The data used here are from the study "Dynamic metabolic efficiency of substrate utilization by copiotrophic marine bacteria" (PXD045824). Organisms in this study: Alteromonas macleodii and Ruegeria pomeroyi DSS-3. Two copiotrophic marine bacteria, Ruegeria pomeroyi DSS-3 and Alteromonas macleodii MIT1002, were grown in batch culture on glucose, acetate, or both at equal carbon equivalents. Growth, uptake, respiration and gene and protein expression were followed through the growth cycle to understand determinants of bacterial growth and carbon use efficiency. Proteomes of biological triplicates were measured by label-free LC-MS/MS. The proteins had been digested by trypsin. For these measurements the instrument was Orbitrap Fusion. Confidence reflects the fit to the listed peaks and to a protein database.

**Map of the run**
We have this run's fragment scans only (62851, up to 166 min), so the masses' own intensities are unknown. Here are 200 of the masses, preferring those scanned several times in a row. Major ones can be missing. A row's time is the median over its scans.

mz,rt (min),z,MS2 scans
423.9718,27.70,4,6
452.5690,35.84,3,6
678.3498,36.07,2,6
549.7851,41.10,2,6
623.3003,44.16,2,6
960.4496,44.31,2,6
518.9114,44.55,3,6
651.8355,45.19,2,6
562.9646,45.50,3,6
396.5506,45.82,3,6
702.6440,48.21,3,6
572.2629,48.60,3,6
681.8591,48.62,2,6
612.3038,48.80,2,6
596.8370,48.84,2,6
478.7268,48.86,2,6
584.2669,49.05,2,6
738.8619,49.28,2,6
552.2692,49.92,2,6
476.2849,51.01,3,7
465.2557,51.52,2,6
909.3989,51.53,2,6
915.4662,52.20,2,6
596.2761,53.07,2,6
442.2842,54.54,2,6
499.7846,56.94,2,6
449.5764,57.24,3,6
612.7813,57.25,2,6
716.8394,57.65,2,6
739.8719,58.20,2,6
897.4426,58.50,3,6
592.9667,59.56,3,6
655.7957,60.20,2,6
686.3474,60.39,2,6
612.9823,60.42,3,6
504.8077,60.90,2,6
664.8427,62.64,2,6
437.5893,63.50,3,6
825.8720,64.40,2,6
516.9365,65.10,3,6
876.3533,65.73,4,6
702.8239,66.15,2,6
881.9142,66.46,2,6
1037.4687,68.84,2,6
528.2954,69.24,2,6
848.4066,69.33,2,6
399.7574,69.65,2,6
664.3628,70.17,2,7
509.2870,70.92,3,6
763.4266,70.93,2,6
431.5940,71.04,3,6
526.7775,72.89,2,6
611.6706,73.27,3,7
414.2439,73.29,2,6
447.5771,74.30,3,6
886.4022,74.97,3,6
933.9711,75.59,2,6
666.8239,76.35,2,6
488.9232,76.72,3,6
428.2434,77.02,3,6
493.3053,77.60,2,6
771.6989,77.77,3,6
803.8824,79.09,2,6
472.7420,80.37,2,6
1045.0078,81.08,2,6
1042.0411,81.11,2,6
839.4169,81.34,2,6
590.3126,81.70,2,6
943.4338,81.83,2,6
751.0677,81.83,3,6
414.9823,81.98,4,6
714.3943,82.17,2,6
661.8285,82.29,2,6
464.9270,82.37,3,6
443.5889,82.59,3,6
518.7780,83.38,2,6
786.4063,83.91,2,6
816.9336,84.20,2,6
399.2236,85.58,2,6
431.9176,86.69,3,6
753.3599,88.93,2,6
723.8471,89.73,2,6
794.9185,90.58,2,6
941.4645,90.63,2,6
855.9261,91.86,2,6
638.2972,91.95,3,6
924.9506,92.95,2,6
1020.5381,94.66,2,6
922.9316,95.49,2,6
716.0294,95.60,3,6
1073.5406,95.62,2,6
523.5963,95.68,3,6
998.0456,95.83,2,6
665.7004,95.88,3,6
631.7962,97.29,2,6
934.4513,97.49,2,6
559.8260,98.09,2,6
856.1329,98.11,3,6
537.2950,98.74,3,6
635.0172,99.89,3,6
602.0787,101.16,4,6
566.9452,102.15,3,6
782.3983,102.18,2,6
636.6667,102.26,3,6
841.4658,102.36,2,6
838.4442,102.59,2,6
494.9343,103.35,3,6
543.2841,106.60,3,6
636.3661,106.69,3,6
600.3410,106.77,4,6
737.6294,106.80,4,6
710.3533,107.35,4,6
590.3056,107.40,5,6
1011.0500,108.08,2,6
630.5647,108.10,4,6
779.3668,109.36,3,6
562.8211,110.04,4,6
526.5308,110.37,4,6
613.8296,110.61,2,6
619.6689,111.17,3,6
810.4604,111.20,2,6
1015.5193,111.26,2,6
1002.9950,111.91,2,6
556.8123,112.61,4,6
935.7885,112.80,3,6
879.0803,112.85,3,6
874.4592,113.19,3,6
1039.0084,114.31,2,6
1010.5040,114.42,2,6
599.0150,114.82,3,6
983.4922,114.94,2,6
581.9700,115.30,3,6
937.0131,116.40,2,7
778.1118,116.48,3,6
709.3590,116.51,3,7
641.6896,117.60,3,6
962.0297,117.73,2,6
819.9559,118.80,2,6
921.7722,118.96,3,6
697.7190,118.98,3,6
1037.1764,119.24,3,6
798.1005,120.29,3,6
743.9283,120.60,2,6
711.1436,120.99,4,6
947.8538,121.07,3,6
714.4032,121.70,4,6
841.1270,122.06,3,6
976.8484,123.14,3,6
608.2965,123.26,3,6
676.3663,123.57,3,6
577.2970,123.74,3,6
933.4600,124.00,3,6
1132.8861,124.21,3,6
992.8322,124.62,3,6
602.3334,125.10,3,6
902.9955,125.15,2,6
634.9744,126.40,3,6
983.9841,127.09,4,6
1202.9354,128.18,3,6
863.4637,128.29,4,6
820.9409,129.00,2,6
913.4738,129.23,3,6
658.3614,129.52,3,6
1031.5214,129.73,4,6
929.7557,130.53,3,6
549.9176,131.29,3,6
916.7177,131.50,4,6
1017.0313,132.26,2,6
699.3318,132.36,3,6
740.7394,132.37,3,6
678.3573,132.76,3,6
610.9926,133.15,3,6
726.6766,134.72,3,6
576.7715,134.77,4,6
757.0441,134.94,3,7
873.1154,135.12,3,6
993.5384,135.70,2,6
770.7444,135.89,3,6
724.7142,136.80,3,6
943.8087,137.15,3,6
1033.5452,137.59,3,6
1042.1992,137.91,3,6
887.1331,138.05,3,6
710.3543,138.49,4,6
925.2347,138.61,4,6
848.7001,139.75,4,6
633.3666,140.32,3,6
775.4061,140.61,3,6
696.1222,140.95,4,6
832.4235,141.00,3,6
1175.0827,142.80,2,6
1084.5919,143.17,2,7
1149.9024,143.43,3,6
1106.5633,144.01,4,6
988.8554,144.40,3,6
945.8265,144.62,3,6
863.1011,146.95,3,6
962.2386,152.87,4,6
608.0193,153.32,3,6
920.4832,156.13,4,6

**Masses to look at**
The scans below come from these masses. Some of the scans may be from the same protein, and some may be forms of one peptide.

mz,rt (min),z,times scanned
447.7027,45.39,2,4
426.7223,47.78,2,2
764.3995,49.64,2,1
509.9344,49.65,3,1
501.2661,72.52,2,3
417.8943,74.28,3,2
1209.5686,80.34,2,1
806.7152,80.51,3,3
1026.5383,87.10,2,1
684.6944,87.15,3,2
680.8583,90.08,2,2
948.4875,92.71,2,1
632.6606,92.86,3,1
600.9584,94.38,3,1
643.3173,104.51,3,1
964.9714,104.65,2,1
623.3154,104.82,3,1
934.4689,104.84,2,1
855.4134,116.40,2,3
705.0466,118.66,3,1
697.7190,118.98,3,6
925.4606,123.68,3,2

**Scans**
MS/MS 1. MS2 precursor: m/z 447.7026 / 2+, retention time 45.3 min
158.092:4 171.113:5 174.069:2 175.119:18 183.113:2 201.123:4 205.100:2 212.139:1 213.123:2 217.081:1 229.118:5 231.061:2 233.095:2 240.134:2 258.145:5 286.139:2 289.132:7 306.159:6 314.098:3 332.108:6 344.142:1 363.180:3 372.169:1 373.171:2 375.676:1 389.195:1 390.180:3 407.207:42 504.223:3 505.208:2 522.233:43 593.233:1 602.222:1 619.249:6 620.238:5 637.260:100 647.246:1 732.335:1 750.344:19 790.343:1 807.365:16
Ion assignments:
- y1-NH3, 158.092
- int(GL), 171.113
- y1, 175.119
- int(LD-CO), 201.123
- int(TM-CO), 205.100
- int(DT), 217.081
- int(LD), 229.118
- int(DD), 231.061
- int(TM), 233.095
- b3-H2O, 240.134
- b3, 258.145
- int(GLD), 286.139
- y2-NH3, 289.132
- y2, 306.159
- int(DDT-H2O), 314.098
- int(DDT), 332.108
- int(LDD), 344.142
- b4, 373.171
- y6++, 375.676
- y3-H2O, 389.195
- y3-NH3, 390.180
- y3, 407.207
- y4-H2O, 504.223
- y4-NH3, 505.208
- y4, 522.233
- y5-H2O, 619.249
- y5-NH3, 620.238
- y5, 637.260
- y6-H2O, 732.335
- y6, 750.344
- y7-NH3, 790.343
- y7, 807.365
Best match: SGLDDTMR
Est. probability: 99%

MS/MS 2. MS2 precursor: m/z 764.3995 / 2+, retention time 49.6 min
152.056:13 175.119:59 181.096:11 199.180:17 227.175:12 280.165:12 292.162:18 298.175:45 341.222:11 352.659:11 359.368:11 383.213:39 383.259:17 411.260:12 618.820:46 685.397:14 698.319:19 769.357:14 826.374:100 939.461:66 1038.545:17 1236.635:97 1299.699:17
Ion assignments:
- y1, 175.119
- int(PTV-H2O), 280.165
- b2, 292.162
- int(PTV), 298.175
- y3, 383.213
- int(PTVI), 411.260
- y12++, 618.820
- b6-NH3, 685.397
- y6, 698.319
- y7, 769.357
- y8, 826.374
- y9, 939.461
- y10, 1038.545
- y12, 1236.635
Best match: YKPTVIGAEADAHR
Est. probability: 99%

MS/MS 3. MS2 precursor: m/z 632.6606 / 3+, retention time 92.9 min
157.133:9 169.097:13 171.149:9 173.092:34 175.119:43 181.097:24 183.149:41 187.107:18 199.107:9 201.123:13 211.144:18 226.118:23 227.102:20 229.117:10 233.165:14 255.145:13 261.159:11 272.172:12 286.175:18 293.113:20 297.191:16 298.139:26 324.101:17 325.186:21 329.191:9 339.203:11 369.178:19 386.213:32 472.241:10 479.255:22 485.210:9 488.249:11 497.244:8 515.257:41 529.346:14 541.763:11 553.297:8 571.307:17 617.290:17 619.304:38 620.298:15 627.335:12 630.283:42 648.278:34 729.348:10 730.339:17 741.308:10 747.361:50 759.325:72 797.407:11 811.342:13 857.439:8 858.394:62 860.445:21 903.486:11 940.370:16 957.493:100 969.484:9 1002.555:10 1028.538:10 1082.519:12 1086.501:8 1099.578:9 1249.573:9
Ion assignments:
- b2, 173.092
- y1, 175.119
- b3, 286.175
- int(APE), 298.139
- int(PIQ), 339.203
- int(APEA), 369.178
- y8++, 479.255
- b6-H2O, 553.297
- b6, 571.307
- y5, 619.304
- y6-H2O, 729.348
- y6-NH3, 730.339
- y6, 747.361
- b8, 797.407
- y7, 860.445
- y8, 957.493
- y9, 1028.538
- y10, 1099.578
Best match: TALVDAPEAAPIQSELDR
Est. probability: 99%
Likely also present: YC(+57.02)PAGVYEVVEDEGGPR [z=3] - y2 272.172, b2 324.101, y3 329.191, y4 386.213, y5 515.257, y6 630.283, b6 648.278, y7 759.325, b7 811.342, y8 858.394, y10 1086.501, y11 1249.573

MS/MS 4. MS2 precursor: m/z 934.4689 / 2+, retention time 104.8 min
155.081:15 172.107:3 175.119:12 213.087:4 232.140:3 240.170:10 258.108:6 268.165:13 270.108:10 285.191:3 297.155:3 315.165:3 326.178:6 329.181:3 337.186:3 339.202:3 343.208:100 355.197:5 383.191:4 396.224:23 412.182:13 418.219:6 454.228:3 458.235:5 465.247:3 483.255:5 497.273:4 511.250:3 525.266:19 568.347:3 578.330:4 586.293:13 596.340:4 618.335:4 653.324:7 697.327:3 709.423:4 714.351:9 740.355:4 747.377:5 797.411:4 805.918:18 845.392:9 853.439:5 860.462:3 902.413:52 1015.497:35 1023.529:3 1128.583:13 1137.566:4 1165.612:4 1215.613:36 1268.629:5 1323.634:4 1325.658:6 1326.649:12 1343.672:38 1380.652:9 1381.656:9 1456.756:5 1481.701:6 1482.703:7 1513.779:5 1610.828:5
Ion assignments:
- int(PG), 155.081
- y1, 175.119
- int(DP), 213.087
- b3, 258.108
- int(PGI), 268.165
- int(DPG), 270.108
- y3-NH3, 326.178
- int(IQS), 329.181
- y3, 343.208
- int(DPGI), 383.191
- int(PGIQ), 396.224
- b5, 412.182
- y4, 458.235
- int(PGIQS), 483.255
- a6, 497.273
- b6, 525.266
- y6, 586.293
- int(PGIQSL), 596.340
- b7, 653.324
- y7-NH3, 697.327
- y7, 714.351
- b8, 740.355
- y16-NH3++, 797.411
- y16++, 805.918
- y8, 845.392
- b9, 853.439
- y9, 902.413
- y10, 1015.497
- y11, 1128.583
- b12-NH3, 1137.566
- y12, 1215.613
- y13-H2O, 1325.658
- y13-NH3, 1326.649
- y13, 1343.672
- y14, 1456.756
- y15, 1513.779
- y16, 1610.828
Best match: AADPGIQSLLGMQGADPAR
Est. probability: 99%

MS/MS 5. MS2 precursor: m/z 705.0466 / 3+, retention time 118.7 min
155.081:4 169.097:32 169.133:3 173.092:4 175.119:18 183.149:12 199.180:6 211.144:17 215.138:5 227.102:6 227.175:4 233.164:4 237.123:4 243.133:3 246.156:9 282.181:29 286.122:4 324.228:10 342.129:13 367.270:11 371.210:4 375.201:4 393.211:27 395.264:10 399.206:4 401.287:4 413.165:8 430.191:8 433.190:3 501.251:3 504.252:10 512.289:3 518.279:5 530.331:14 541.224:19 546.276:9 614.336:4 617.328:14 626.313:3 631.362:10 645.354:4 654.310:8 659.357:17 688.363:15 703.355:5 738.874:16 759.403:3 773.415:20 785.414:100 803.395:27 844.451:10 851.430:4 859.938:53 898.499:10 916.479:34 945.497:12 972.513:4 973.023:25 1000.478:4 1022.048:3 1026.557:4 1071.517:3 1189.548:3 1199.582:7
Ion assignments: none made
Best match: unidentified

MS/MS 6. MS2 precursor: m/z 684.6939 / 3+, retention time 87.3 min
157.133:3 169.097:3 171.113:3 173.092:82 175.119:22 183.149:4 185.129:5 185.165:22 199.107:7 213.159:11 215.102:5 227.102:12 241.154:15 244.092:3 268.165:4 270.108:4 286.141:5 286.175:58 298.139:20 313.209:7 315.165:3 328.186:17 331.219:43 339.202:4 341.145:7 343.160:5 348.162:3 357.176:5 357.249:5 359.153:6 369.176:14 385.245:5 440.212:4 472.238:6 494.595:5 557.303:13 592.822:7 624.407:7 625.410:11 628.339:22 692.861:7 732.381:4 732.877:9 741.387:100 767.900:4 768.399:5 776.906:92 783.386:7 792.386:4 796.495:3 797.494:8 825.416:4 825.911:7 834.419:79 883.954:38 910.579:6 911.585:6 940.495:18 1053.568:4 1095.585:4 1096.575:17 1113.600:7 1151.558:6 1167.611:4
Compared with scan 3, the neutral mass is about 156.10 Da heavier. Recurring here: that scan's b2, b3 and y1. Moved by the same mass, divided by the ion's charge: scan 3's y8 to 1113.600 (y9 here), y8++ to 557.303 (y9++ here).
Ion assignments:
- int(AL-CO), 157.133
- int(AP), 169.097
- b2, 173.092
- y1, 175.119
- int(AL), 185.129
- int(LV-CO), 185.165
- int(PE-CO), 199.107
- int(LV), 213.159
- int(VD), 215.102
- int(PE), 227.102
- b3-H2O, 268.165
- int(VDA), 286.141
- b3, 286.175
- int(APE), 298.139
- y2-H2O, 313.209
- int(LVD), 328.186
- y2, 331.219
- int(PIQ), 339.202
- a4, 357.249
- int(APEA), 369.176
- b4, 385.245
- y9++, 557.303
- y10++, 592.822
- y11++, 628.339
- y12++, 692.861
- y13-H2O++, 732.381
- y13-NH3++, 732.877
- y13++, 741.387
- y14-H2O++, 767.900
- y14-NH3++, 768.399
- y14++, 776.906
- y15-H2O++, 825.416
- y15-NH3++, 825.911
- y15++, 834.419
- y16++, 883.954
- y17++, 940.495
- y9-H2O, 1095.585
- y9-NH3, 1096.575
- y9, 1113.600
- y10-NH3, 1167.611
Best match: TALVDAPEAAPIQSELDRR
Est. probability: 99%

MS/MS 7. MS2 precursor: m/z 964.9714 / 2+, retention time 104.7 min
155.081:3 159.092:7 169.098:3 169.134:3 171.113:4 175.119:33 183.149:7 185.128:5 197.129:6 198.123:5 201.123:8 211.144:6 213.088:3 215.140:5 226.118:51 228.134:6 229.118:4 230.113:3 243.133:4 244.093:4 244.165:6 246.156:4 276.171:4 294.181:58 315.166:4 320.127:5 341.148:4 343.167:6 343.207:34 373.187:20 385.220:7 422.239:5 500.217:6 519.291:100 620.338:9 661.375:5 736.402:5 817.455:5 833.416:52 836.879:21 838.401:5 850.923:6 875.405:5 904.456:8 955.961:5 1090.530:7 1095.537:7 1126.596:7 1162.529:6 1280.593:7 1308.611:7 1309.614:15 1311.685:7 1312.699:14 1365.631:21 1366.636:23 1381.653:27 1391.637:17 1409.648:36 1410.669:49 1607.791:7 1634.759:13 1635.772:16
Ion assignments:
- Imm-W, 159.092
- int(LG), 171.113
- int(PQ-CO), 198.123
- a2, 201.123
- int(PQ), 226.118
- b2, 229.118
- int(GDA), 244.093
- y2-H2O, 276.171
- y2, 294.181
- int(SMT), 320.127
- int(PQF), 373.187
- b3, 385.220
- y3, 422.239
- y4, 519.291
- y5, 620.338
- b7, 833.416
- b8, 904.456
- parent-NH3++, 955.961
- b9, 1090.530
- y9, 1095.537
- b11, 1308.611
- b11 isotope, 1309.614
- a12, 1381.653
- b12-H2O, 1391.637
- b12, 1409.648
- b14, 1634.759
- b14 isotope, 1635.772
Best match: LDRYLGDAWSMTPQFK at M+1
Est. probability: 99%

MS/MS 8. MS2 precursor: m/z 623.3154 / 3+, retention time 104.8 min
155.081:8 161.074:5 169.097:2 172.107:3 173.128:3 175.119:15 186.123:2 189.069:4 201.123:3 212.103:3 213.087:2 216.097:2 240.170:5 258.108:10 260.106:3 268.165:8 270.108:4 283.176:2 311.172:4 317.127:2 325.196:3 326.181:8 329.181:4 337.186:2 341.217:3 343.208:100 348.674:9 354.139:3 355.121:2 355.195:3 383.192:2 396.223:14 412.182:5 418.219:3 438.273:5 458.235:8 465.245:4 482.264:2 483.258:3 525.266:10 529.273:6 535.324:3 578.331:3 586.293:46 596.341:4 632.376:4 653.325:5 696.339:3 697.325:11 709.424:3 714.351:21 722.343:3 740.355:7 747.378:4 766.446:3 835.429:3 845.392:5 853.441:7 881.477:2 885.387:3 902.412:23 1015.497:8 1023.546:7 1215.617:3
Same neutral mass as scan 4, at another charge and at about the same time. The peaks in common include that scan's y3, y4, y6, y7, y8, y9, y10 and y12.
Ion assignments:
- int(PG), 155.081
- int(GM-CO), 161.074
- int(PA), 169.097
- y3++, 172.107
- int(SL-CO), 173.128
- y1, 175.119
- int(GM), 189.069
- int(SL), 201.123
- int(DP), 213.087
- int(QS), 216.097
- b3, 258.108
- int(MQ), 260.106
- int(PGI), 268.165
- int(DPG), 270.108
- int(IQS-H2O), 311.172
- int(GMQ), 317.127
- y3-H2O, 325.196
- y3-NH3, 326.181
- int(IQS), 329.181
- y3, 343.208
- y7-H2O++, 348.674
- int(DPGI), 383.192
- int(PGIQ), 396.223
- b5, 412.182
- y4, 458.235
- int(PGIQS), 483.258
- b6, 525.266
- y5, 529.273
- y6, 586.293
- int(PGIQSL), 596.341
- b7, 653.325
- y7-H2O, 696.339
- y7-NH3, 697.325
- y7, 714.351
- b8-H2O, 722.343
- b8, 740.355
- b9-H2O, 835.429
- y8, 845.392
- b9, 853.441
- y9-NH3, 885.387
- y9, 902.412
- y10, 1015.497
- b11, 1023.546
- y12, 1215.617
Best match: AADPGIQSLLGMQGADPAR
Est. probability: 99%

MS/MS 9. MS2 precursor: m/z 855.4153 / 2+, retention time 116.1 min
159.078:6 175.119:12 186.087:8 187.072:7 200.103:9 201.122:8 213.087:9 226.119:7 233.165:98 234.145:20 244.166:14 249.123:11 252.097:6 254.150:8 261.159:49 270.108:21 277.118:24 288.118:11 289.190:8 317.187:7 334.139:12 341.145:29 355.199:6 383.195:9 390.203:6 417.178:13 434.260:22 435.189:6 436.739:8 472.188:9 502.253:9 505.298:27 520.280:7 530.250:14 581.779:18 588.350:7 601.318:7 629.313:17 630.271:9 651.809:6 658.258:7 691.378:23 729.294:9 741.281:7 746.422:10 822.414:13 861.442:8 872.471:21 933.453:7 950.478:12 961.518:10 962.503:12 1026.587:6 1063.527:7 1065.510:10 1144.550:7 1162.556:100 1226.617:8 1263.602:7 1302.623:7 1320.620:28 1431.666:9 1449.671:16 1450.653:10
Ion assignments:
- int(GT), 159.078
- int(EG), 187.072
- int(SL), 201.122
- int(PD), 213.087
- a2, 233.165
- y2, 234.145
- int(FE-CO), 249.123
- b2, 261.159
- int(EGT-H2O), 270.108
- int(FE), 277.118
- int(EGT), 288.118
- int(FEG), 334.139
- int(PDQ), 341.145
- b3, 390.203
- y4, 434.260
- int(FEGT), 435.189
- int(PDQM), 472.188
- y5, 505.298
- y10++, 581.779
- y12-H2O++, 651.809
- y6, 691.378
- y7, 822.414
- y8-NH3, 933.453
- y8, 950.478
- y9, 1065.510
- y10-H2O, 1144.550
- y10, 1162.556
- y11, 1263.602
- y12-H2O, 1302.623
- y12, 1320.620
- y13-H2O, 1431.666
- y13, 1449.671
Best match: LFEGTPDQMWASLSK
Est. probability: 99%

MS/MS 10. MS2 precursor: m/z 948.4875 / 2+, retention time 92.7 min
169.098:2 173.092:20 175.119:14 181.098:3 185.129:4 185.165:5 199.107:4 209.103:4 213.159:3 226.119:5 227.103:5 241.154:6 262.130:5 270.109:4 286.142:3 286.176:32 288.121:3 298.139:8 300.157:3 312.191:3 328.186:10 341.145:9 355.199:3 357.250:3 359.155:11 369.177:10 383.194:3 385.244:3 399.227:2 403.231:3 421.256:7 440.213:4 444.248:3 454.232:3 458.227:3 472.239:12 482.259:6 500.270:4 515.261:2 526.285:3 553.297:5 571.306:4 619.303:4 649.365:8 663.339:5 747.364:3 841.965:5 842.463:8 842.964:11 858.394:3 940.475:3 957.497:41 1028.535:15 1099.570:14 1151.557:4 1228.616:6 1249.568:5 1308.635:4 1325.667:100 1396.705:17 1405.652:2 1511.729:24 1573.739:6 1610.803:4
The same neutral mass as scan 3, in a different charge state and at about the same time. Shared peaks include scan 3's b3, b6, y1, y5, y6, y8, y9 and y10.
Ion assignments:
- int(AP), 169.098
- b2, 173.092
- y1, 175.119
- int(AL), 185.129
- int(LV-CO), 185.165
- int(PE-CO), 199.107
- int(LV), 213.159
- int(PE), 227.103
- b3, 286.176
- int(APE), 298.139
- int(LVD), 328.186
- a4, 357.250
- int(APEA), 369.177
- int(VDAP), 383.194
- b4, 385.244
- y3, 403.231
- int(IQSE), 458.227
- b5-H2O, 482.259
- b5, 500.270
- b6-H2O, 553.297
- b6, 571.306
- y5, 619.303
- y12++, 663.339
- y6, 747.364
- y8-NH3, 940.475
- y8, 957.497
- y9, 1028.535
- y10, 1099.570
- y11, 1228.616
- y12-NH3, 1308.635
- y12, 1325.667
- y13, 1396.705
- y14, 1511.729
- y15, 1610.803
Best match: TALVDAPEAAPIQSELDR
Est. probability: 99%
Likely also present: YC(+57.02)PAGVYEVVEDEGGPR [z=2] - y8 858.394, y11 1249.568, y13 1405.652, y15 1573.739

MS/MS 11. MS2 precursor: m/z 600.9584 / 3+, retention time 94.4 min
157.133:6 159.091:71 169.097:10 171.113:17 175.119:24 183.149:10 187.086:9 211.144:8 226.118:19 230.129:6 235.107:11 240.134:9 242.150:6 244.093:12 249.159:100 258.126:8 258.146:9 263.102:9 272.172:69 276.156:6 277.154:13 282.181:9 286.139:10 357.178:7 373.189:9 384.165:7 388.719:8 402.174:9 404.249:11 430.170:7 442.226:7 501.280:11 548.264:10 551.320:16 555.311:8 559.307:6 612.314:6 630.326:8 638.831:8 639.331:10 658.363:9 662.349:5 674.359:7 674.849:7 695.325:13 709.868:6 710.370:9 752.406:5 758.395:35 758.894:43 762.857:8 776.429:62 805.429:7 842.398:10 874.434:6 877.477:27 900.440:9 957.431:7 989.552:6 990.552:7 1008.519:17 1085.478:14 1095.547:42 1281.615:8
Ion assignments:
- Imm-W, 159.091
- int(PQ), 226.118
- int(AW-CO), 230.129
- int(GDA), 244.093
- a2, 249.159
- int(AW), 258.126
- y2-H2O, 258.146
- y2, 276.156
- b2, 277.154
- int(LGD), 286.139
- int(PQF), 373.189
- y6++, 388.719
- y3, 404.249
- int(GDAW), 430.170
- int(PQFK), 501.280
- y4, 551.320
- int(PQFKE), 630.326
- y5-NH3, 662.349
- y13++, 762.857
- y6, 776.429
- y7, 877.477
- y8, 1008.519
- y9, 1095.547
Best match: YLGDAWSMTPQFKEK
Est. probability: 99%
Likely also present: IGADFFNC(+57.02)VR [z=2] - b2 171.113, y1 175.119, b3 242.150, b4 357.178, y4 548.264, y5 695.325, y6 842.398, y9 1085.478

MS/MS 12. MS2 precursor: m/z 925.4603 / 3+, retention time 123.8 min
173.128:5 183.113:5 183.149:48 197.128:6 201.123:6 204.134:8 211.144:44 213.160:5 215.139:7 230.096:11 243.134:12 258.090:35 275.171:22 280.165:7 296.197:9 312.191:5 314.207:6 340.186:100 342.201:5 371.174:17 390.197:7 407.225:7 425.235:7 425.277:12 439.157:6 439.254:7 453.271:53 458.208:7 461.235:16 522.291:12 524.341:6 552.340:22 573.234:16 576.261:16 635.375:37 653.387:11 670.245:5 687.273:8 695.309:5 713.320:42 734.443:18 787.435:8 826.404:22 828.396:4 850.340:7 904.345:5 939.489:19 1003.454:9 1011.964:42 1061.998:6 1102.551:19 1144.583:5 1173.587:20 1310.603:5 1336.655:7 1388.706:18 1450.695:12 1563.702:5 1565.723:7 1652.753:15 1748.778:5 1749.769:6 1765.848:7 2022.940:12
Ion assignments:
- int(VT-CO), 173.128
- int(VT-H2O), 183.113
- a2, 183.149
- int(VP), 197.128
- int(VT), 201.123
- y2, 204.134
- b2, 211.144
- int(IV), 213.160
- int(LE-CO), 215.139
- int(PC(+57.02)-CO), 230.096
- int(LE), 243.134
- int(PC(+57.02)), 258.090
- y3, 275.171
- int(IVT-H2O), 296.197
- a3, 312.191
- int(IVT), 314.207
- b3, 340.186
- int(EIV), 342.201
- int(PC(+57.02)L), 371.174
- y4, 390.197
- a4, 425.277
- int(HDAD), 439.157
- b4, 453.271
- int(TVPC(+57.02)), 458.208
- y5, 461.235
- a5, 524.341
- b5, 552.340
- int(PC(+57.02)LSD), 573.234
- y6, 576.261
- b6-H2O, 635.375
- b6, 653.387
- int(PC(+57.02)LSDN), 687.273
- y7-H2O, 695.309
- y7, 713.320
- b7-H2O, 734.443
- y8, 826.404
- y9, 939.489
- y18-NH3++, 1003.454
- y18++, 1011.964
- y10, 1102.551
- y11, 1173.587
- y12, 1336.655
- y13, 1450.695
- y14, 1565.723
- y15, 1652.753
- y16, 1765.848
Best match: PLEIVTVPC(+57.02)LSDNYAYLIHDADAGK
Est. probability: 99%

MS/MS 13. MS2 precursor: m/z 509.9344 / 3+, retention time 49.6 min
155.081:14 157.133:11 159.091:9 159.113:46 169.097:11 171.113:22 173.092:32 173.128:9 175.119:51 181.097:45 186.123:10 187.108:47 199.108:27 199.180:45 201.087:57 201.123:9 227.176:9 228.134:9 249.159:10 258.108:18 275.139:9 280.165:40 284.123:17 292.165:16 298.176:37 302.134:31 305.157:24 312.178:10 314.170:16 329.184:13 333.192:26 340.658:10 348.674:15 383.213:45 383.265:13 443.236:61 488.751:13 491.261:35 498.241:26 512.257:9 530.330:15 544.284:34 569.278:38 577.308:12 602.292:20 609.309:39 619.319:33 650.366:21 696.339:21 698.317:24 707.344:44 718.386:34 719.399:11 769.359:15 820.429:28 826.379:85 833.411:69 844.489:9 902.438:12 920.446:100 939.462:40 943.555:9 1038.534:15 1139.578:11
The same neutral mass as scan 2, in a different charge state and at about the same time. The peaks in common include that scan's b2, y1, y3, y6, y7, y8, y9 and y10.
Ion assignments:
- y1, 175.119
- int(GAE), 258.108
- b2-NH3, 275.139
- int(PTV-H2O), 280.165
- b2, 292.165
- int(PTV), 298.176
- y2, 312.178
- y6-H2O++, 340.658
- y3, 383.213
- y4, 498.241
- y5, 569.278
- y6, 698.317
- y7, 769.359
- y8, 826.379
- y9, 939.462
- y10, 1038.534
- y11, 1139.578
Best match: YKPTVIGAEADAHR
Est. probability: 99%

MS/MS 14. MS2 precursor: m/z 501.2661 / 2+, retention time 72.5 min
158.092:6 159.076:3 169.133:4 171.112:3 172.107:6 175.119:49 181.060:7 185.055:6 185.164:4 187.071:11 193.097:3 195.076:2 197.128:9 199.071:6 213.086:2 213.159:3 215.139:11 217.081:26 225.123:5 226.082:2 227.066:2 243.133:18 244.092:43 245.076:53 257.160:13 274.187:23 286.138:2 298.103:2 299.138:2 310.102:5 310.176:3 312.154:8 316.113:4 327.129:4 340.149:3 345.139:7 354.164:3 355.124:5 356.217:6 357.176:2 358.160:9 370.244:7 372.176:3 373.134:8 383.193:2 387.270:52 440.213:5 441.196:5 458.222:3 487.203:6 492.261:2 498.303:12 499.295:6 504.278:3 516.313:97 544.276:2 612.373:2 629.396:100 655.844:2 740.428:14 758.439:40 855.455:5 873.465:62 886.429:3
Ion assignments:
- y1-NH3, 158.092
- int(AD-CO), 159.076
- y1, 175.119
- int(LV-CO), 185.164
- int(AD), 187.071
- int(LV), 213.159
- int(EL-CO), 215.139
- int(DE-CO), 217.081
- int(EL-H2O), 225.123
- b3-H2O, 226.082
- int(DE-H2O), 227.066
- int(EL), 243.133
- b3, 244.092
- int(DE), 245.076
- y2-NH3, 257.160
- y2, 274.187
- int(ADE-H2O), 298.103
- int(ADE), 316.113
- int(DEL-H2O), 340.149
- a4, 345.139
- int(ELE-H2O), 354.164
- b4-H2O, 355.124
- int(LEL), 356.217
- int(DEL), 358.160
- y3-NH3, 370.244
- int(ELE), 372.176
- b4, 373.134
- y3, 387.270
- int(DELE), 487.203
- parent-H2O++, 492.261
- y4-H2O, 498.303
- y4, 516.313
- y5-NH3, 612.373
- y5, 629.396
- y6-H2O, 740.428
- y6, 758.439
- y7-H2O, 855.455
- y7, 873.465
Best match: GADELELVR
Est. probability: 99%

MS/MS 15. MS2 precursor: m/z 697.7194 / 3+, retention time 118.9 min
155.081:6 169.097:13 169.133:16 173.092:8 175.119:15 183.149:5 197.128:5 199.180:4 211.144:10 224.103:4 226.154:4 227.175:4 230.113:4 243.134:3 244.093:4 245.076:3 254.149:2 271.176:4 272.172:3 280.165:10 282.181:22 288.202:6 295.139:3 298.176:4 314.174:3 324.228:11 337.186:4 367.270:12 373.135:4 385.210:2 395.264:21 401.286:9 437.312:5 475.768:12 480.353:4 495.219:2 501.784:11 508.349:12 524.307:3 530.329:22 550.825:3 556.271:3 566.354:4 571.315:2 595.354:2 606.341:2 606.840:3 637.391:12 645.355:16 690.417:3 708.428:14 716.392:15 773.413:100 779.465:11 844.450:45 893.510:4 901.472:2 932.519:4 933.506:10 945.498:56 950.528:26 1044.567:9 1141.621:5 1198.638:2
Ion assignments:
- int(GP), 155.081
- b2, 169.097
- int(PV-CO), 169.133
- int(TA), 173.092
- y1, 175.119
- int(PL-CO), 183.149
- int(PV), 197.128
- int(LI-CO), 199.180
- int(PL), 211.144
- int(LI), 227.175
- int(TAG), 230.113
- int(IE), 243.134
- int(GAD), 244.093
- int(DE), 245.076
- int(GPV), 254.149
- y2-NH3, 271.176
- int(PVT-H2O), 280.165
- b3, 282.181
- y2, 288.202
- int(PVT), 298.176
- y5-H2O++, 314.174
- int(PLI), 324.228
- a4, 367.270
- int(GADE), 373.135
- int(IEAA), 385.210
- b4, 395.264
- y3, 401.286
- int(PLII), 437.312
- a5, 480.353
- b5, 508.349
- y4, 530.329
- int(PLIIE), 566.354
- y11++, 571.315
- b6, 637.391
- y5, 645.355
- b7-H2O, 690.417
- b7, 708.428
- y6, 716.392
- y7, 773.413
- b8, 779.465
- y8, 844.450
- b9, 893.510
- b10-H2O, 932.519
- b10-NH3, 933.506
- y9, 945.498
- b10, 950.528
- y10, 1044.567
- y11, 1141.621
- y12, 1198.638
Best match: APLIIEAANGPVTAGADEILR
Est. probability: 99%

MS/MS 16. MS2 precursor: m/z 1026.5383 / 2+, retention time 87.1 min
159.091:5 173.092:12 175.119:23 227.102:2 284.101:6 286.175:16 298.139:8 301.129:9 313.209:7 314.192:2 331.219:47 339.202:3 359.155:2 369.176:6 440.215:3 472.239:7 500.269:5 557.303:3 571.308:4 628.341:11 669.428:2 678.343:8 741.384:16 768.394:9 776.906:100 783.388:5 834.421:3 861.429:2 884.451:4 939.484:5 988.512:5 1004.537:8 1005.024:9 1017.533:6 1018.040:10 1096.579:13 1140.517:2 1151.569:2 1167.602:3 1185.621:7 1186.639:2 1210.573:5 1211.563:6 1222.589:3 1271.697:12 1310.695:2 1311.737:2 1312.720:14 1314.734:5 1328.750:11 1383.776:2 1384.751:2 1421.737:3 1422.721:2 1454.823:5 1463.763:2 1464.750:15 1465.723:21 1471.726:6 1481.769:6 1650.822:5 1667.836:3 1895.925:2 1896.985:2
Same neutral mass as scan 6, in a different charge state and at about the same time. Recurring here: that scan's b3, y1, y2, y9++, y11++, y13++, y14++ and y15++.
Ion assignments:
- b2, 173.092
- y1, 175.119
- int(PE), 227.102
- b3, 286.175
- int(APE), 298.139
- y2-H2O, 313.209
- y2-NH3, 314.192
- y2, 331.219
- int(PIQ), 339.202
- int(APEA), 369.176
- b5, 500.269
- y9++, 557.303
- b6, 571.308
- y11++, 628.341
- y13++, 741.384
- y14-NH3++, 768.394
- y14++, 776.906
- y15++, 834.421
- b10, 939.484
- parent-H2O++, 1017.533
- parent-H2O++ isotope, 1018.040
- y9-NH3, 1096.579
- y10-NH3, 1167.602
- y13-H2O, 1463.763
- y13-NH3, 1464.750
- y13, 1481.769
- y15, 1667.836
Best match: TALVDAPEAAPIQSELDRR
Est. probability: 99%

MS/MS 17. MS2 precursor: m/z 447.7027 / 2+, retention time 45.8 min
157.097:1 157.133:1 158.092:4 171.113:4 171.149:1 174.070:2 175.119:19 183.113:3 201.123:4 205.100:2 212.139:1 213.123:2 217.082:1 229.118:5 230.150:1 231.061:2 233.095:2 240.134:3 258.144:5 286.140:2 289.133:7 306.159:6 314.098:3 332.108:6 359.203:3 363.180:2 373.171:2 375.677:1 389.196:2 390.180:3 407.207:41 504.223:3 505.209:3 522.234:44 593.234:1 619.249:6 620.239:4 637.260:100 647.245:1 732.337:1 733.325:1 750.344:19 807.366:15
The same precursor as scan 1. Recurring here: scan 1's y1, y2, y3, y4, y5, y6, y6++ and y7.
Ion assignments:
- y1-NH3, 158.092
- int(GL), 171.113
- y1, 175.119
- int(LD-CO), 201.123
- int(TM-CO), 205.100
- int(DT), 217.082
- int(LD), 229.118
- a3, 230.150
- int(DD), 231.061
- int(TM), 233.095
- b3-H2O, 240.134
- b3, 258.144
- int(GLD), 286.140
- y2-NH3, 289.133
- y2, 306.159
- int(DDT-H2O), 314.098
- int(DDT), 332.108
- b4, 373.171
- y6++, 375.677
- y3-H2O, 389.196
- y3-NH3, 390.180
- y3, 407.207
- y4-H2O, 504.223
- y4-NH3, 505.209
- y4, 522.234
- y5-H2O, 619.249
- y5-NH3, 620.239
- y5, 637.260
- y6-H2O, 732.337
- y6, 750.344
- y7, 807.366
Best match: SGLDDTMR
Est. probability: 99%

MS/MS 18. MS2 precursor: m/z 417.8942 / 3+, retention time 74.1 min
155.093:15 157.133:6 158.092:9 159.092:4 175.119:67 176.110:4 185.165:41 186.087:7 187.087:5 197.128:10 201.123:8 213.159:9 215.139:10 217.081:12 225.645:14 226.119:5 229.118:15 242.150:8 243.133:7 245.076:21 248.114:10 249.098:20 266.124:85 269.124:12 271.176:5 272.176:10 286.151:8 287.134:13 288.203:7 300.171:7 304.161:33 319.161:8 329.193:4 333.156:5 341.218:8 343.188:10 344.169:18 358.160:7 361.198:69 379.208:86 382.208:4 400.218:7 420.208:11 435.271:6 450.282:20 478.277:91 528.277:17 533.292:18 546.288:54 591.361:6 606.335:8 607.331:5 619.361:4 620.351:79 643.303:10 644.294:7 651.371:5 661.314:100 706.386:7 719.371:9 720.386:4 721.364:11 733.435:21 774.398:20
Ion assignments:
- y1-NH3, 158.092
- y1, 175.119
- int(LV-CO), 185.165
- int(ID-CO), 201.123
- int(LV), 213.159
- int(EL-CO), 215.139
- int(DE-CO), 217.081
- int(ID), 229.118
- int(QL), 242.150
- int(EL), 243.133
- int(DE), 245.076
- b2-H2O, 248.114
- b2-NH3, 249.098
- b2, 266.124
- y2-H2O, 286.151
- y2-NH3, 287.134
- y2, 304.161
- int(QLV), 341.218
- int(IDE), 358.160
- b3-H2O, 361.198
- b3, 379.208
- y3-NH3, 400.218
- a4, 450.282
- b4, 478.277
- y4-H2O, 528.277
- y4, 546.288
- b5, 591.361
- y5-H2O, 643.303
- y5-NH3, 644.294
- y5, 661.314
- b6, 706.386
- y6, 774.398
Best match: HQLVIDELER
Est. probability: 99%

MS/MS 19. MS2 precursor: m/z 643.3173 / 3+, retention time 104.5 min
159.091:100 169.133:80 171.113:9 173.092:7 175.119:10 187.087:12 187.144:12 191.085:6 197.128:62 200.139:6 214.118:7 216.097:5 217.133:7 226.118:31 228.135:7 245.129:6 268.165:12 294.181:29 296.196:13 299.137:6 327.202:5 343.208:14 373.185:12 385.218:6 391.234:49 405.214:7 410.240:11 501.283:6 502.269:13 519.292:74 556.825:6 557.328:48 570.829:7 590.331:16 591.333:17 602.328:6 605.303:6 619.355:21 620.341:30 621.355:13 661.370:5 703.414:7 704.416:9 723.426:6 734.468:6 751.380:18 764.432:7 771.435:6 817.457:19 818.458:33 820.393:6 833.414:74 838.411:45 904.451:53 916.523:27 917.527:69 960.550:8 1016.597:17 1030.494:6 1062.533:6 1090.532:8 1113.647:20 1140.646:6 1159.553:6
Ion assignments:
- Imm-W, 159.091
- y2, 294.181
- int(PQF), 373.185
- b3, 385.218
- y3-NH3, 405.214
- y4-H2O, 501.283
- y4-NH3, 502.269
- y4, 519.292
- y5-H2O, 602.328
- y5, 620.341
- b5, 661.370
- y6, 751.380
- b7, 833.414
- y7, 838.411
- b8, 904.451
- a9, 1062.533
- b9, 1090.532
- b10-H2O, 1159.553
Best match: LDRYLGDAWSMTPQFK
Est. probability: 99%
Likely also present: GLPVVNIAQPFK [z=2] - b2 171.113, b3 268.165, y3 391.234, y5 590.331, y6 703.414, y7 817.457, y8 916.523

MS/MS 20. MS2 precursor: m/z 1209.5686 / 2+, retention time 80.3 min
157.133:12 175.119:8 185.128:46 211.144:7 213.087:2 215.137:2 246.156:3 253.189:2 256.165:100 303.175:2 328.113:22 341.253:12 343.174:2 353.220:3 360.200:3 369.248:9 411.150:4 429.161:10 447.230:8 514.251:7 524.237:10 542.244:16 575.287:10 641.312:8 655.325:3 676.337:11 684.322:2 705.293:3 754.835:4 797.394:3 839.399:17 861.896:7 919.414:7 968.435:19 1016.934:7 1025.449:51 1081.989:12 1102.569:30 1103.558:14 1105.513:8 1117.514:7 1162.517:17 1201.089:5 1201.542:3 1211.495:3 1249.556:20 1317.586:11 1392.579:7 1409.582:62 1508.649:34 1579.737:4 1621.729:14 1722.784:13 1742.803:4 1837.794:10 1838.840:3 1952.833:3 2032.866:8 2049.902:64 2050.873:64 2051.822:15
Ion assignments:
- a2, 157.133
- y1, 175.119
- b2, 185.128
- int(LP), 211.144
- int(PD), 213.087
- int(TL), 215.137
- y2, 246.156
- b3, 256.165
- int(PDD), 328.113
- a4, 341.253
- y3-NH3, 343.174
- int(AALP), 353.220
- y3, 360.200
- b4, 369.248
- int(PDDT), 429.161
- y4, 447.230
- int(PDDTL), 542.244
- y5, 575.287
- int(PDDTLV), 641.312
- y6, 676.337
- y12++, 705.293
- y13++, 754.835
- b8, 797.394
- y7, 839.399
- y15++, 861.896
- y16++, 919.414
- y8, 968.435
- y18-NH3++, 1016.934
- y18++, 1025.449
- y19++, 1081.989
- y9, 1105.513
- y20++, 1117.514
- y10, 1162.517
- y11, 1249.556
- y12, 1409.582
- y13, 1508.649
- b15, 1579.737
- y14, 1621.729
- y15, 1722.784
- b16, 1742.803
- y16, 1837.794
- y17, 1952.833
- y18-NH3, 2032.866
- y18, 2049.902
Best match: LAALPDDTLVC(+57.02)SGHEYTQSNAR
Est. probability: 99%

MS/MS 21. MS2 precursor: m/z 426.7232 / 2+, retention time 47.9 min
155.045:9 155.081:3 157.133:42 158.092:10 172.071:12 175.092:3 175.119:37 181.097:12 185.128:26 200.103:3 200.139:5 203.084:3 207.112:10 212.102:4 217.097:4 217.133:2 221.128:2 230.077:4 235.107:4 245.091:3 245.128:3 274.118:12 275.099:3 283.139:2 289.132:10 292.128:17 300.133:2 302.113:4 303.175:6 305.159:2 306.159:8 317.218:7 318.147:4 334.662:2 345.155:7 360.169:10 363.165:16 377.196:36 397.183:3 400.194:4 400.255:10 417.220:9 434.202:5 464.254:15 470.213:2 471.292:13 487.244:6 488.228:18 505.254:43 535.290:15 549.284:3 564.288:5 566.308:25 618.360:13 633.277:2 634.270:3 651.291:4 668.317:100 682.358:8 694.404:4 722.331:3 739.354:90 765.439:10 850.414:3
Ion assignments:
- a2, 157.133
- y1-NH3, 158.092
- y1, 175.119
- b2, 185.128
- int(QA), 200.103
- int(AM), 203.084
- int(AY-CO), 207.112
- int(AY), 235.107
- y2-NH3, 289.132
- int(YQ), 292.128
- y2, 306.159
- y5++, 334.662
- y3-NH3, 360.169
- int(AYQ), 363.165
- y3, 377.196
- int(AYQA), 434.202
- y4-H2O, 487.244
- y4-NH3, 488.228
- y4, 505.254
- y5-NH3, 651.291
- y5, 668.317
- y6-NH3, 722.331
- y6, 739.354
Best match: IAYQAMR
Est. probability: 99%
Likely also present: DNTPGGATFNGAR [z=3] - b2 230.077, y3 303.175, y4 417.220, y5 564.288, y9 850.414

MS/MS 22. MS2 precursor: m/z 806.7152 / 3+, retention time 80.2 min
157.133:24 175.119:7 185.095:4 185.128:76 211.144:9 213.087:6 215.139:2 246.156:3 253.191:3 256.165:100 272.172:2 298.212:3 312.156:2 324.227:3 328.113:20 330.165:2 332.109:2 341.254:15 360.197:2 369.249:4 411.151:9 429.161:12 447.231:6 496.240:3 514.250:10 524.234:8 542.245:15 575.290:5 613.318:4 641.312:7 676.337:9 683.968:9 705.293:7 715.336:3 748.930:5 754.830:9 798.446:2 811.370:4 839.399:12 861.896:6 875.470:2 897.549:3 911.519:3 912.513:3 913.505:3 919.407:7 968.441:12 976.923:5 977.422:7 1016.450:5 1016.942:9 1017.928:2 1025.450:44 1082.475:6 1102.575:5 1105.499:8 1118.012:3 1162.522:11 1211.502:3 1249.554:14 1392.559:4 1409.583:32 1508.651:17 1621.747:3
The same neutral mass as scan 20, in a different charge state and at about the same time. The peaks in common include scan 20's y12, y12++, y13, y13++, y14, y15++, y16++ and y18++.
Ion assignments:
- a2, 157.133
- y1, 175.119
- b2, 185.128
- int(LP), 211.144
- int(PD), 213.087
- int(TL), 215.139
- y2, 246.156
- b3, 256.165
- int(DTL-H2O), 312.156
- int(PDD), 328.113
- int(DTL), 330.165
- int(DDT), 332.109
- a4, 341.254
- y3, 360.197
- b4, 369.249
- int(PDDT), 429.161
- y4, 447.231
- int(PDDTL), 542.245
- y5, 575.290
- int(PDDTLV), 641.312
- y6, 676.337
- y12++, 705.293
- y13++, 754.830
- y14++, 811.370
- y7, 839.399
- y15++, 861.896
- y16++, 919.407
- y8, 968.441
- y17++, 976.923
- y17++ isotope, 977.422
- y18-H2O++, 1016.450
- y18-NH3++, 1016.942
- y18++, 1025.450
- y9, 1105.499
- y10, 1162.522
- y11, 1249.554
- y12-NH3, 1392.559
- y12, 1409.583
- y13, 1508.651
- y14, 1621.747
Best match: LAALPDDTLVC(+57.02)SGHEYTQSNAR
Est. probability: 99%

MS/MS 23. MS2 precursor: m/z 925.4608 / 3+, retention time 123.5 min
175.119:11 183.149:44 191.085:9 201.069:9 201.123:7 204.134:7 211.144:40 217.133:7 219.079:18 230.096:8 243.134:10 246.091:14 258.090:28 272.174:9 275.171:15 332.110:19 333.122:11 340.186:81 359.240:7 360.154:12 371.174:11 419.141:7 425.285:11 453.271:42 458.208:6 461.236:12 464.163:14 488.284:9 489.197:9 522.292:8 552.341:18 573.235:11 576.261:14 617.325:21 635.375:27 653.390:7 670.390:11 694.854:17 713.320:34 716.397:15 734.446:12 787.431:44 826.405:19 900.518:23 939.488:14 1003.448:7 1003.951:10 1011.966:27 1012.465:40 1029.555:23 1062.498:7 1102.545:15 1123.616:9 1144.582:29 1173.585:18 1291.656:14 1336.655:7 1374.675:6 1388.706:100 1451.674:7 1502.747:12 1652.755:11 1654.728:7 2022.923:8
Same precursor as scan 12 and at about the same time. Shared peaks include that scan's y7, y8, y9, y10, y11, y12, y15 and y18++.
Ion assignments:
- a2, 183.149
- int(VT), 201.123
- y2, 204.134
- b2, 211.144
- int(PC(+57.02)-CO), 230.096
- int(LE), 243.134
- int(PC(+57.02)), 258.090
- y3, 275.171
- b3, 340.186
- int(PC(+57.02)L), 371.174
- b4, 453.271
- int(TVPC(+57.02)), 458.208
- y5, 461.236
- b5, 552.341
- int(PC(+57.02)LSD), 573.235
- y6, 576.261
- b6-H2O, 635.375
- b6, 653.390
- y7, 713.320
- b7-H2O, 734.446
- y8, 826.405
- y9, 939.488
- y18-NH3++, 1003.448
- y18-NH3++ isotope, 1003.951
- y18++, 1011.966
- y18++ isotope, 1012.465
- y10, 1102.545
- y11, 1173.585
- y12, 1336.655
- y15, 1652.755
- y18, 2022.923
Best match: PLEIVTVPC(+57.02)LSDNYAYLIHDADAGK
Est. probability: 99%
Likely also present: MSMNPFDEIAVEEAIR [z=2] - y1 175.119, b2 219.079, y3 359.240, b4 464.163, y4 488.284, y5 617.325, y6 716.397, y7 787.431, y8 900.518, y9 1029.555, y10 1144.582, y11 1291.656, y12 1388.706, y13 1502.747

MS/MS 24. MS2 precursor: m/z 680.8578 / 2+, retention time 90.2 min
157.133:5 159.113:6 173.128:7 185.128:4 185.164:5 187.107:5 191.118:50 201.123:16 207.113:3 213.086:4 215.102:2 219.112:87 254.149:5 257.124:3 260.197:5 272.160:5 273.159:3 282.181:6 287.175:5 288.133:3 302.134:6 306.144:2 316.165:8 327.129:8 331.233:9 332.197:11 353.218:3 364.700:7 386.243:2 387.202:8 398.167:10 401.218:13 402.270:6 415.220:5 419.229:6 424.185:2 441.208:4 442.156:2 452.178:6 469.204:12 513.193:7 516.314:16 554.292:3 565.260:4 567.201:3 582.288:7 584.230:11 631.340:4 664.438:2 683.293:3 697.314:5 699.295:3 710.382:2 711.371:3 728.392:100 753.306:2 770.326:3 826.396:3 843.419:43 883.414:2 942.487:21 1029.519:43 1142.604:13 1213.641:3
Ion assignments:
- int(AL-CO), 157.133
- int(SV-CO), 159.113
- int(LS-CO), 173.128
- int(AL), 185.128
- int(SV), 187.107
- a2, 191.118
- int(LS), 201.123
- int(DP), 213.086
- int(VD), 215.102
- b2, 219.112
- int(ALS-H2O), 254.149
- int(NAA), 257.124
- y2, 260.197
- int(ALS), 272.160
- int(SVD), 302.134
- int(PDN), 327.129
- y3, 331.233
- b3, 332.197
- y7++, 364.700
- int(PDNA), 398.167
- b4-H2O, 401.218
- y4, 402.270
- int(LSVD), 415.220
- b4, 419.229
- int(DPDN), 442.156
- int(PDNAA), 469.204
- y5, 516.314
- int(PDNAAL), 582.288
- y6, 631.340
- y7-H2O, 710.382
- y7-NH3, 711.371
- y7, 728.392
- y8-NH3, 826.396
- y8, 843.419
- y9, 942.487
- y10, 1029.519
- y11, 1142.604
- y12, 1213.641
Best match: FALSVDPDNAALK
Est. probability: 99%

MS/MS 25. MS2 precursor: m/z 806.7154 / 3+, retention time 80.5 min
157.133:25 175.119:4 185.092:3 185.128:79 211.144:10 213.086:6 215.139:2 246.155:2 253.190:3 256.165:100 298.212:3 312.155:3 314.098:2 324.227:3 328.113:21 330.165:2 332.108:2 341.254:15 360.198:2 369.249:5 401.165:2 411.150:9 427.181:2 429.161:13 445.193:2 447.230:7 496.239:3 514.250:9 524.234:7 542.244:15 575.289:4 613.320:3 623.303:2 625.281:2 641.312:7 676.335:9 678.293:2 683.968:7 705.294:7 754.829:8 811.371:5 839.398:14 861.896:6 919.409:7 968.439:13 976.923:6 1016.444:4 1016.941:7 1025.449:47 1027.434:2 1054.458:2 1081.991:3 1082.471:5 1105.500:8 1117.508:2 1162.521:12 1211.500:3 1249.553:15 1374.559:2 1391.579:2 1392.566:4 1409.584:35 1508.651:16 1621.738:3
Same precursor as scan 22 and at about the same time. The peaks in common include scan 22's y13, y13++, y14, y14++, y15++, y16++, y17++ and y18++.
Ion assignments:
- a2, 157.133
- y1, 175.119
- int(PD-CO), 185.092
- b2, 185.128
- int(LP), 211.144
- int(PD), 213.086
- int(TL), 215.139
- y2, 246.155
- b3, 256.165
- int(DTL-H2O), 312.155
- int(DDT-H2O), 314.098
- int(PDD), 328.113
- int(DTL), 330.165
- int(DDT), 332.108
- a4, 341.254
- y3, 360.198
- b4, 369.249
- int(PDDT), 429.161
- int(DDTL), 445.193
- y4, 447.230
- int(PDDTL), 542.244
- y5, 575.289
- y11++, 625.281
- int(PDDTLV), 641.312
- y6, 676.335
- y12++, 705.294
- y13++, 754.829
- y14++, 811.371
- y7, 839.398
- y15++, 861.896
- y16++, 919.409
- y8, 968.439
- y17++, 976.923
- y18-H2O++, 1016.444
- y18-NH3++, 1016.941
- y18++, 1025.449
- y19++, 1081.991
- y9, 1105.500
- y20++, 1117.508
- y10, 1162.521
- y11, 1249.553
- y12-H2O, 1391.579
- y12-NH3, 1392.566
- y12, 1409.584
- y13, 1508.651
- y14, 1621.738
Best match: LAALPDDTLVC(+57.02)SGHEYTQSNAR
Est. probability: 99%

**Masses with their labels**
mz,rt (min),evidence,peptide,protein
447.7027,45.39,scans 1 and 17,SGLDDTMR,Glutamate dehydrogenase (Q5LSM4)
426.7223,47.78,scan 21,IAYQAMR,Glutamate dehydrogenase (Q5LSM4)
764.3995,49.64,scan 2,YKPTVIGAEADAHR,gloB
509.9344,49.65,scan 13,YKPTVIGAEADAHR,gloB
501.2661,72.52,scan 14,GADELELVR,Glutamate dehydrogenase (Q5LSM4)
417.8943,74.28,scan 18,HQLVIDELER,Glutamate dehydrogenase (Q5LSM4)
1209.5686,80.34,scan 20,LAALPDDTLVC(+57.02)SGHEYTQSNAR,gloB
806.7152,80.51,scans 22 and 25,LAALPDDTLVC(+57.02)SGHEYTQSNAR,gloB
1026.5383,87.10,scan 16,TALVDAPEAAPIQSELDRR,gloB
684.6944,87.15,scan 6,TALVDAPEAAPIQSELDRR,gloB
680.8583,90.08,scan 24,FALSVDPDNAALK,gloB
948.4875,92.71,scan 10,TALVDAPEAAPIQSELDR,gloB
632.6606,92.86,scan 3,TALVDAPEAAPIQSELDR,gloB
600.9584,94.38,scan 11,YLGDAWSMTPQFKEK,Glutamate dehydrogenase (Q5LSM4)
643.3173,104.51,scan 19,LDRYLGDAWSMTPQFK,Glutamate dehydrogenase (Q5LSM4)
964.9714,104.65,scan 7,LDRYLGDAWSMTPQFK at M+1,Glutamate dehydrogenase (Q5LSM4)
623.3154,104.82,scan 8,AADPGIQSLLGMQGADPAR,gloB
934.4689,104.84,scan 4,AADPGIQSLLGMQGADPAR,gloB
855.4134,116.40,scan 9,LFEGTPDQMWASLSK,gloB
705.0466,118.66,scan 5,unknown,-
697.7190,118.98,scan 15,APLIIEAANGPVTAGADEILR,Glutamate dehydrogenase (Q5LSM4)
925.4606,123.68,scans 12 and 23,PLEIVTVPC(+57.02)LSDNYAYLIHDADAGK,gloB

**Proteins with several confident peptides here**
- Scans 1, 7, 11, 14, 15, 17, 18, 19 and 21: 7 peptides of Glutamate dehydrogenase (SPO1743, Q5LSM4). These scans cover residues 324-344, 389-416 and 420-443 of its 476 residues.
- Scans 2, 3, 4, 6, 8, 9, 10, 12, 13, 16, 20, 22, 23, 24 and 25: 8 peptides of Hydroxyacylglutathione hydrolase (gloB, Q5LNN5). These scans cover residues 2-45, 72-85, 143-192 and 225-243 of its 255 residues.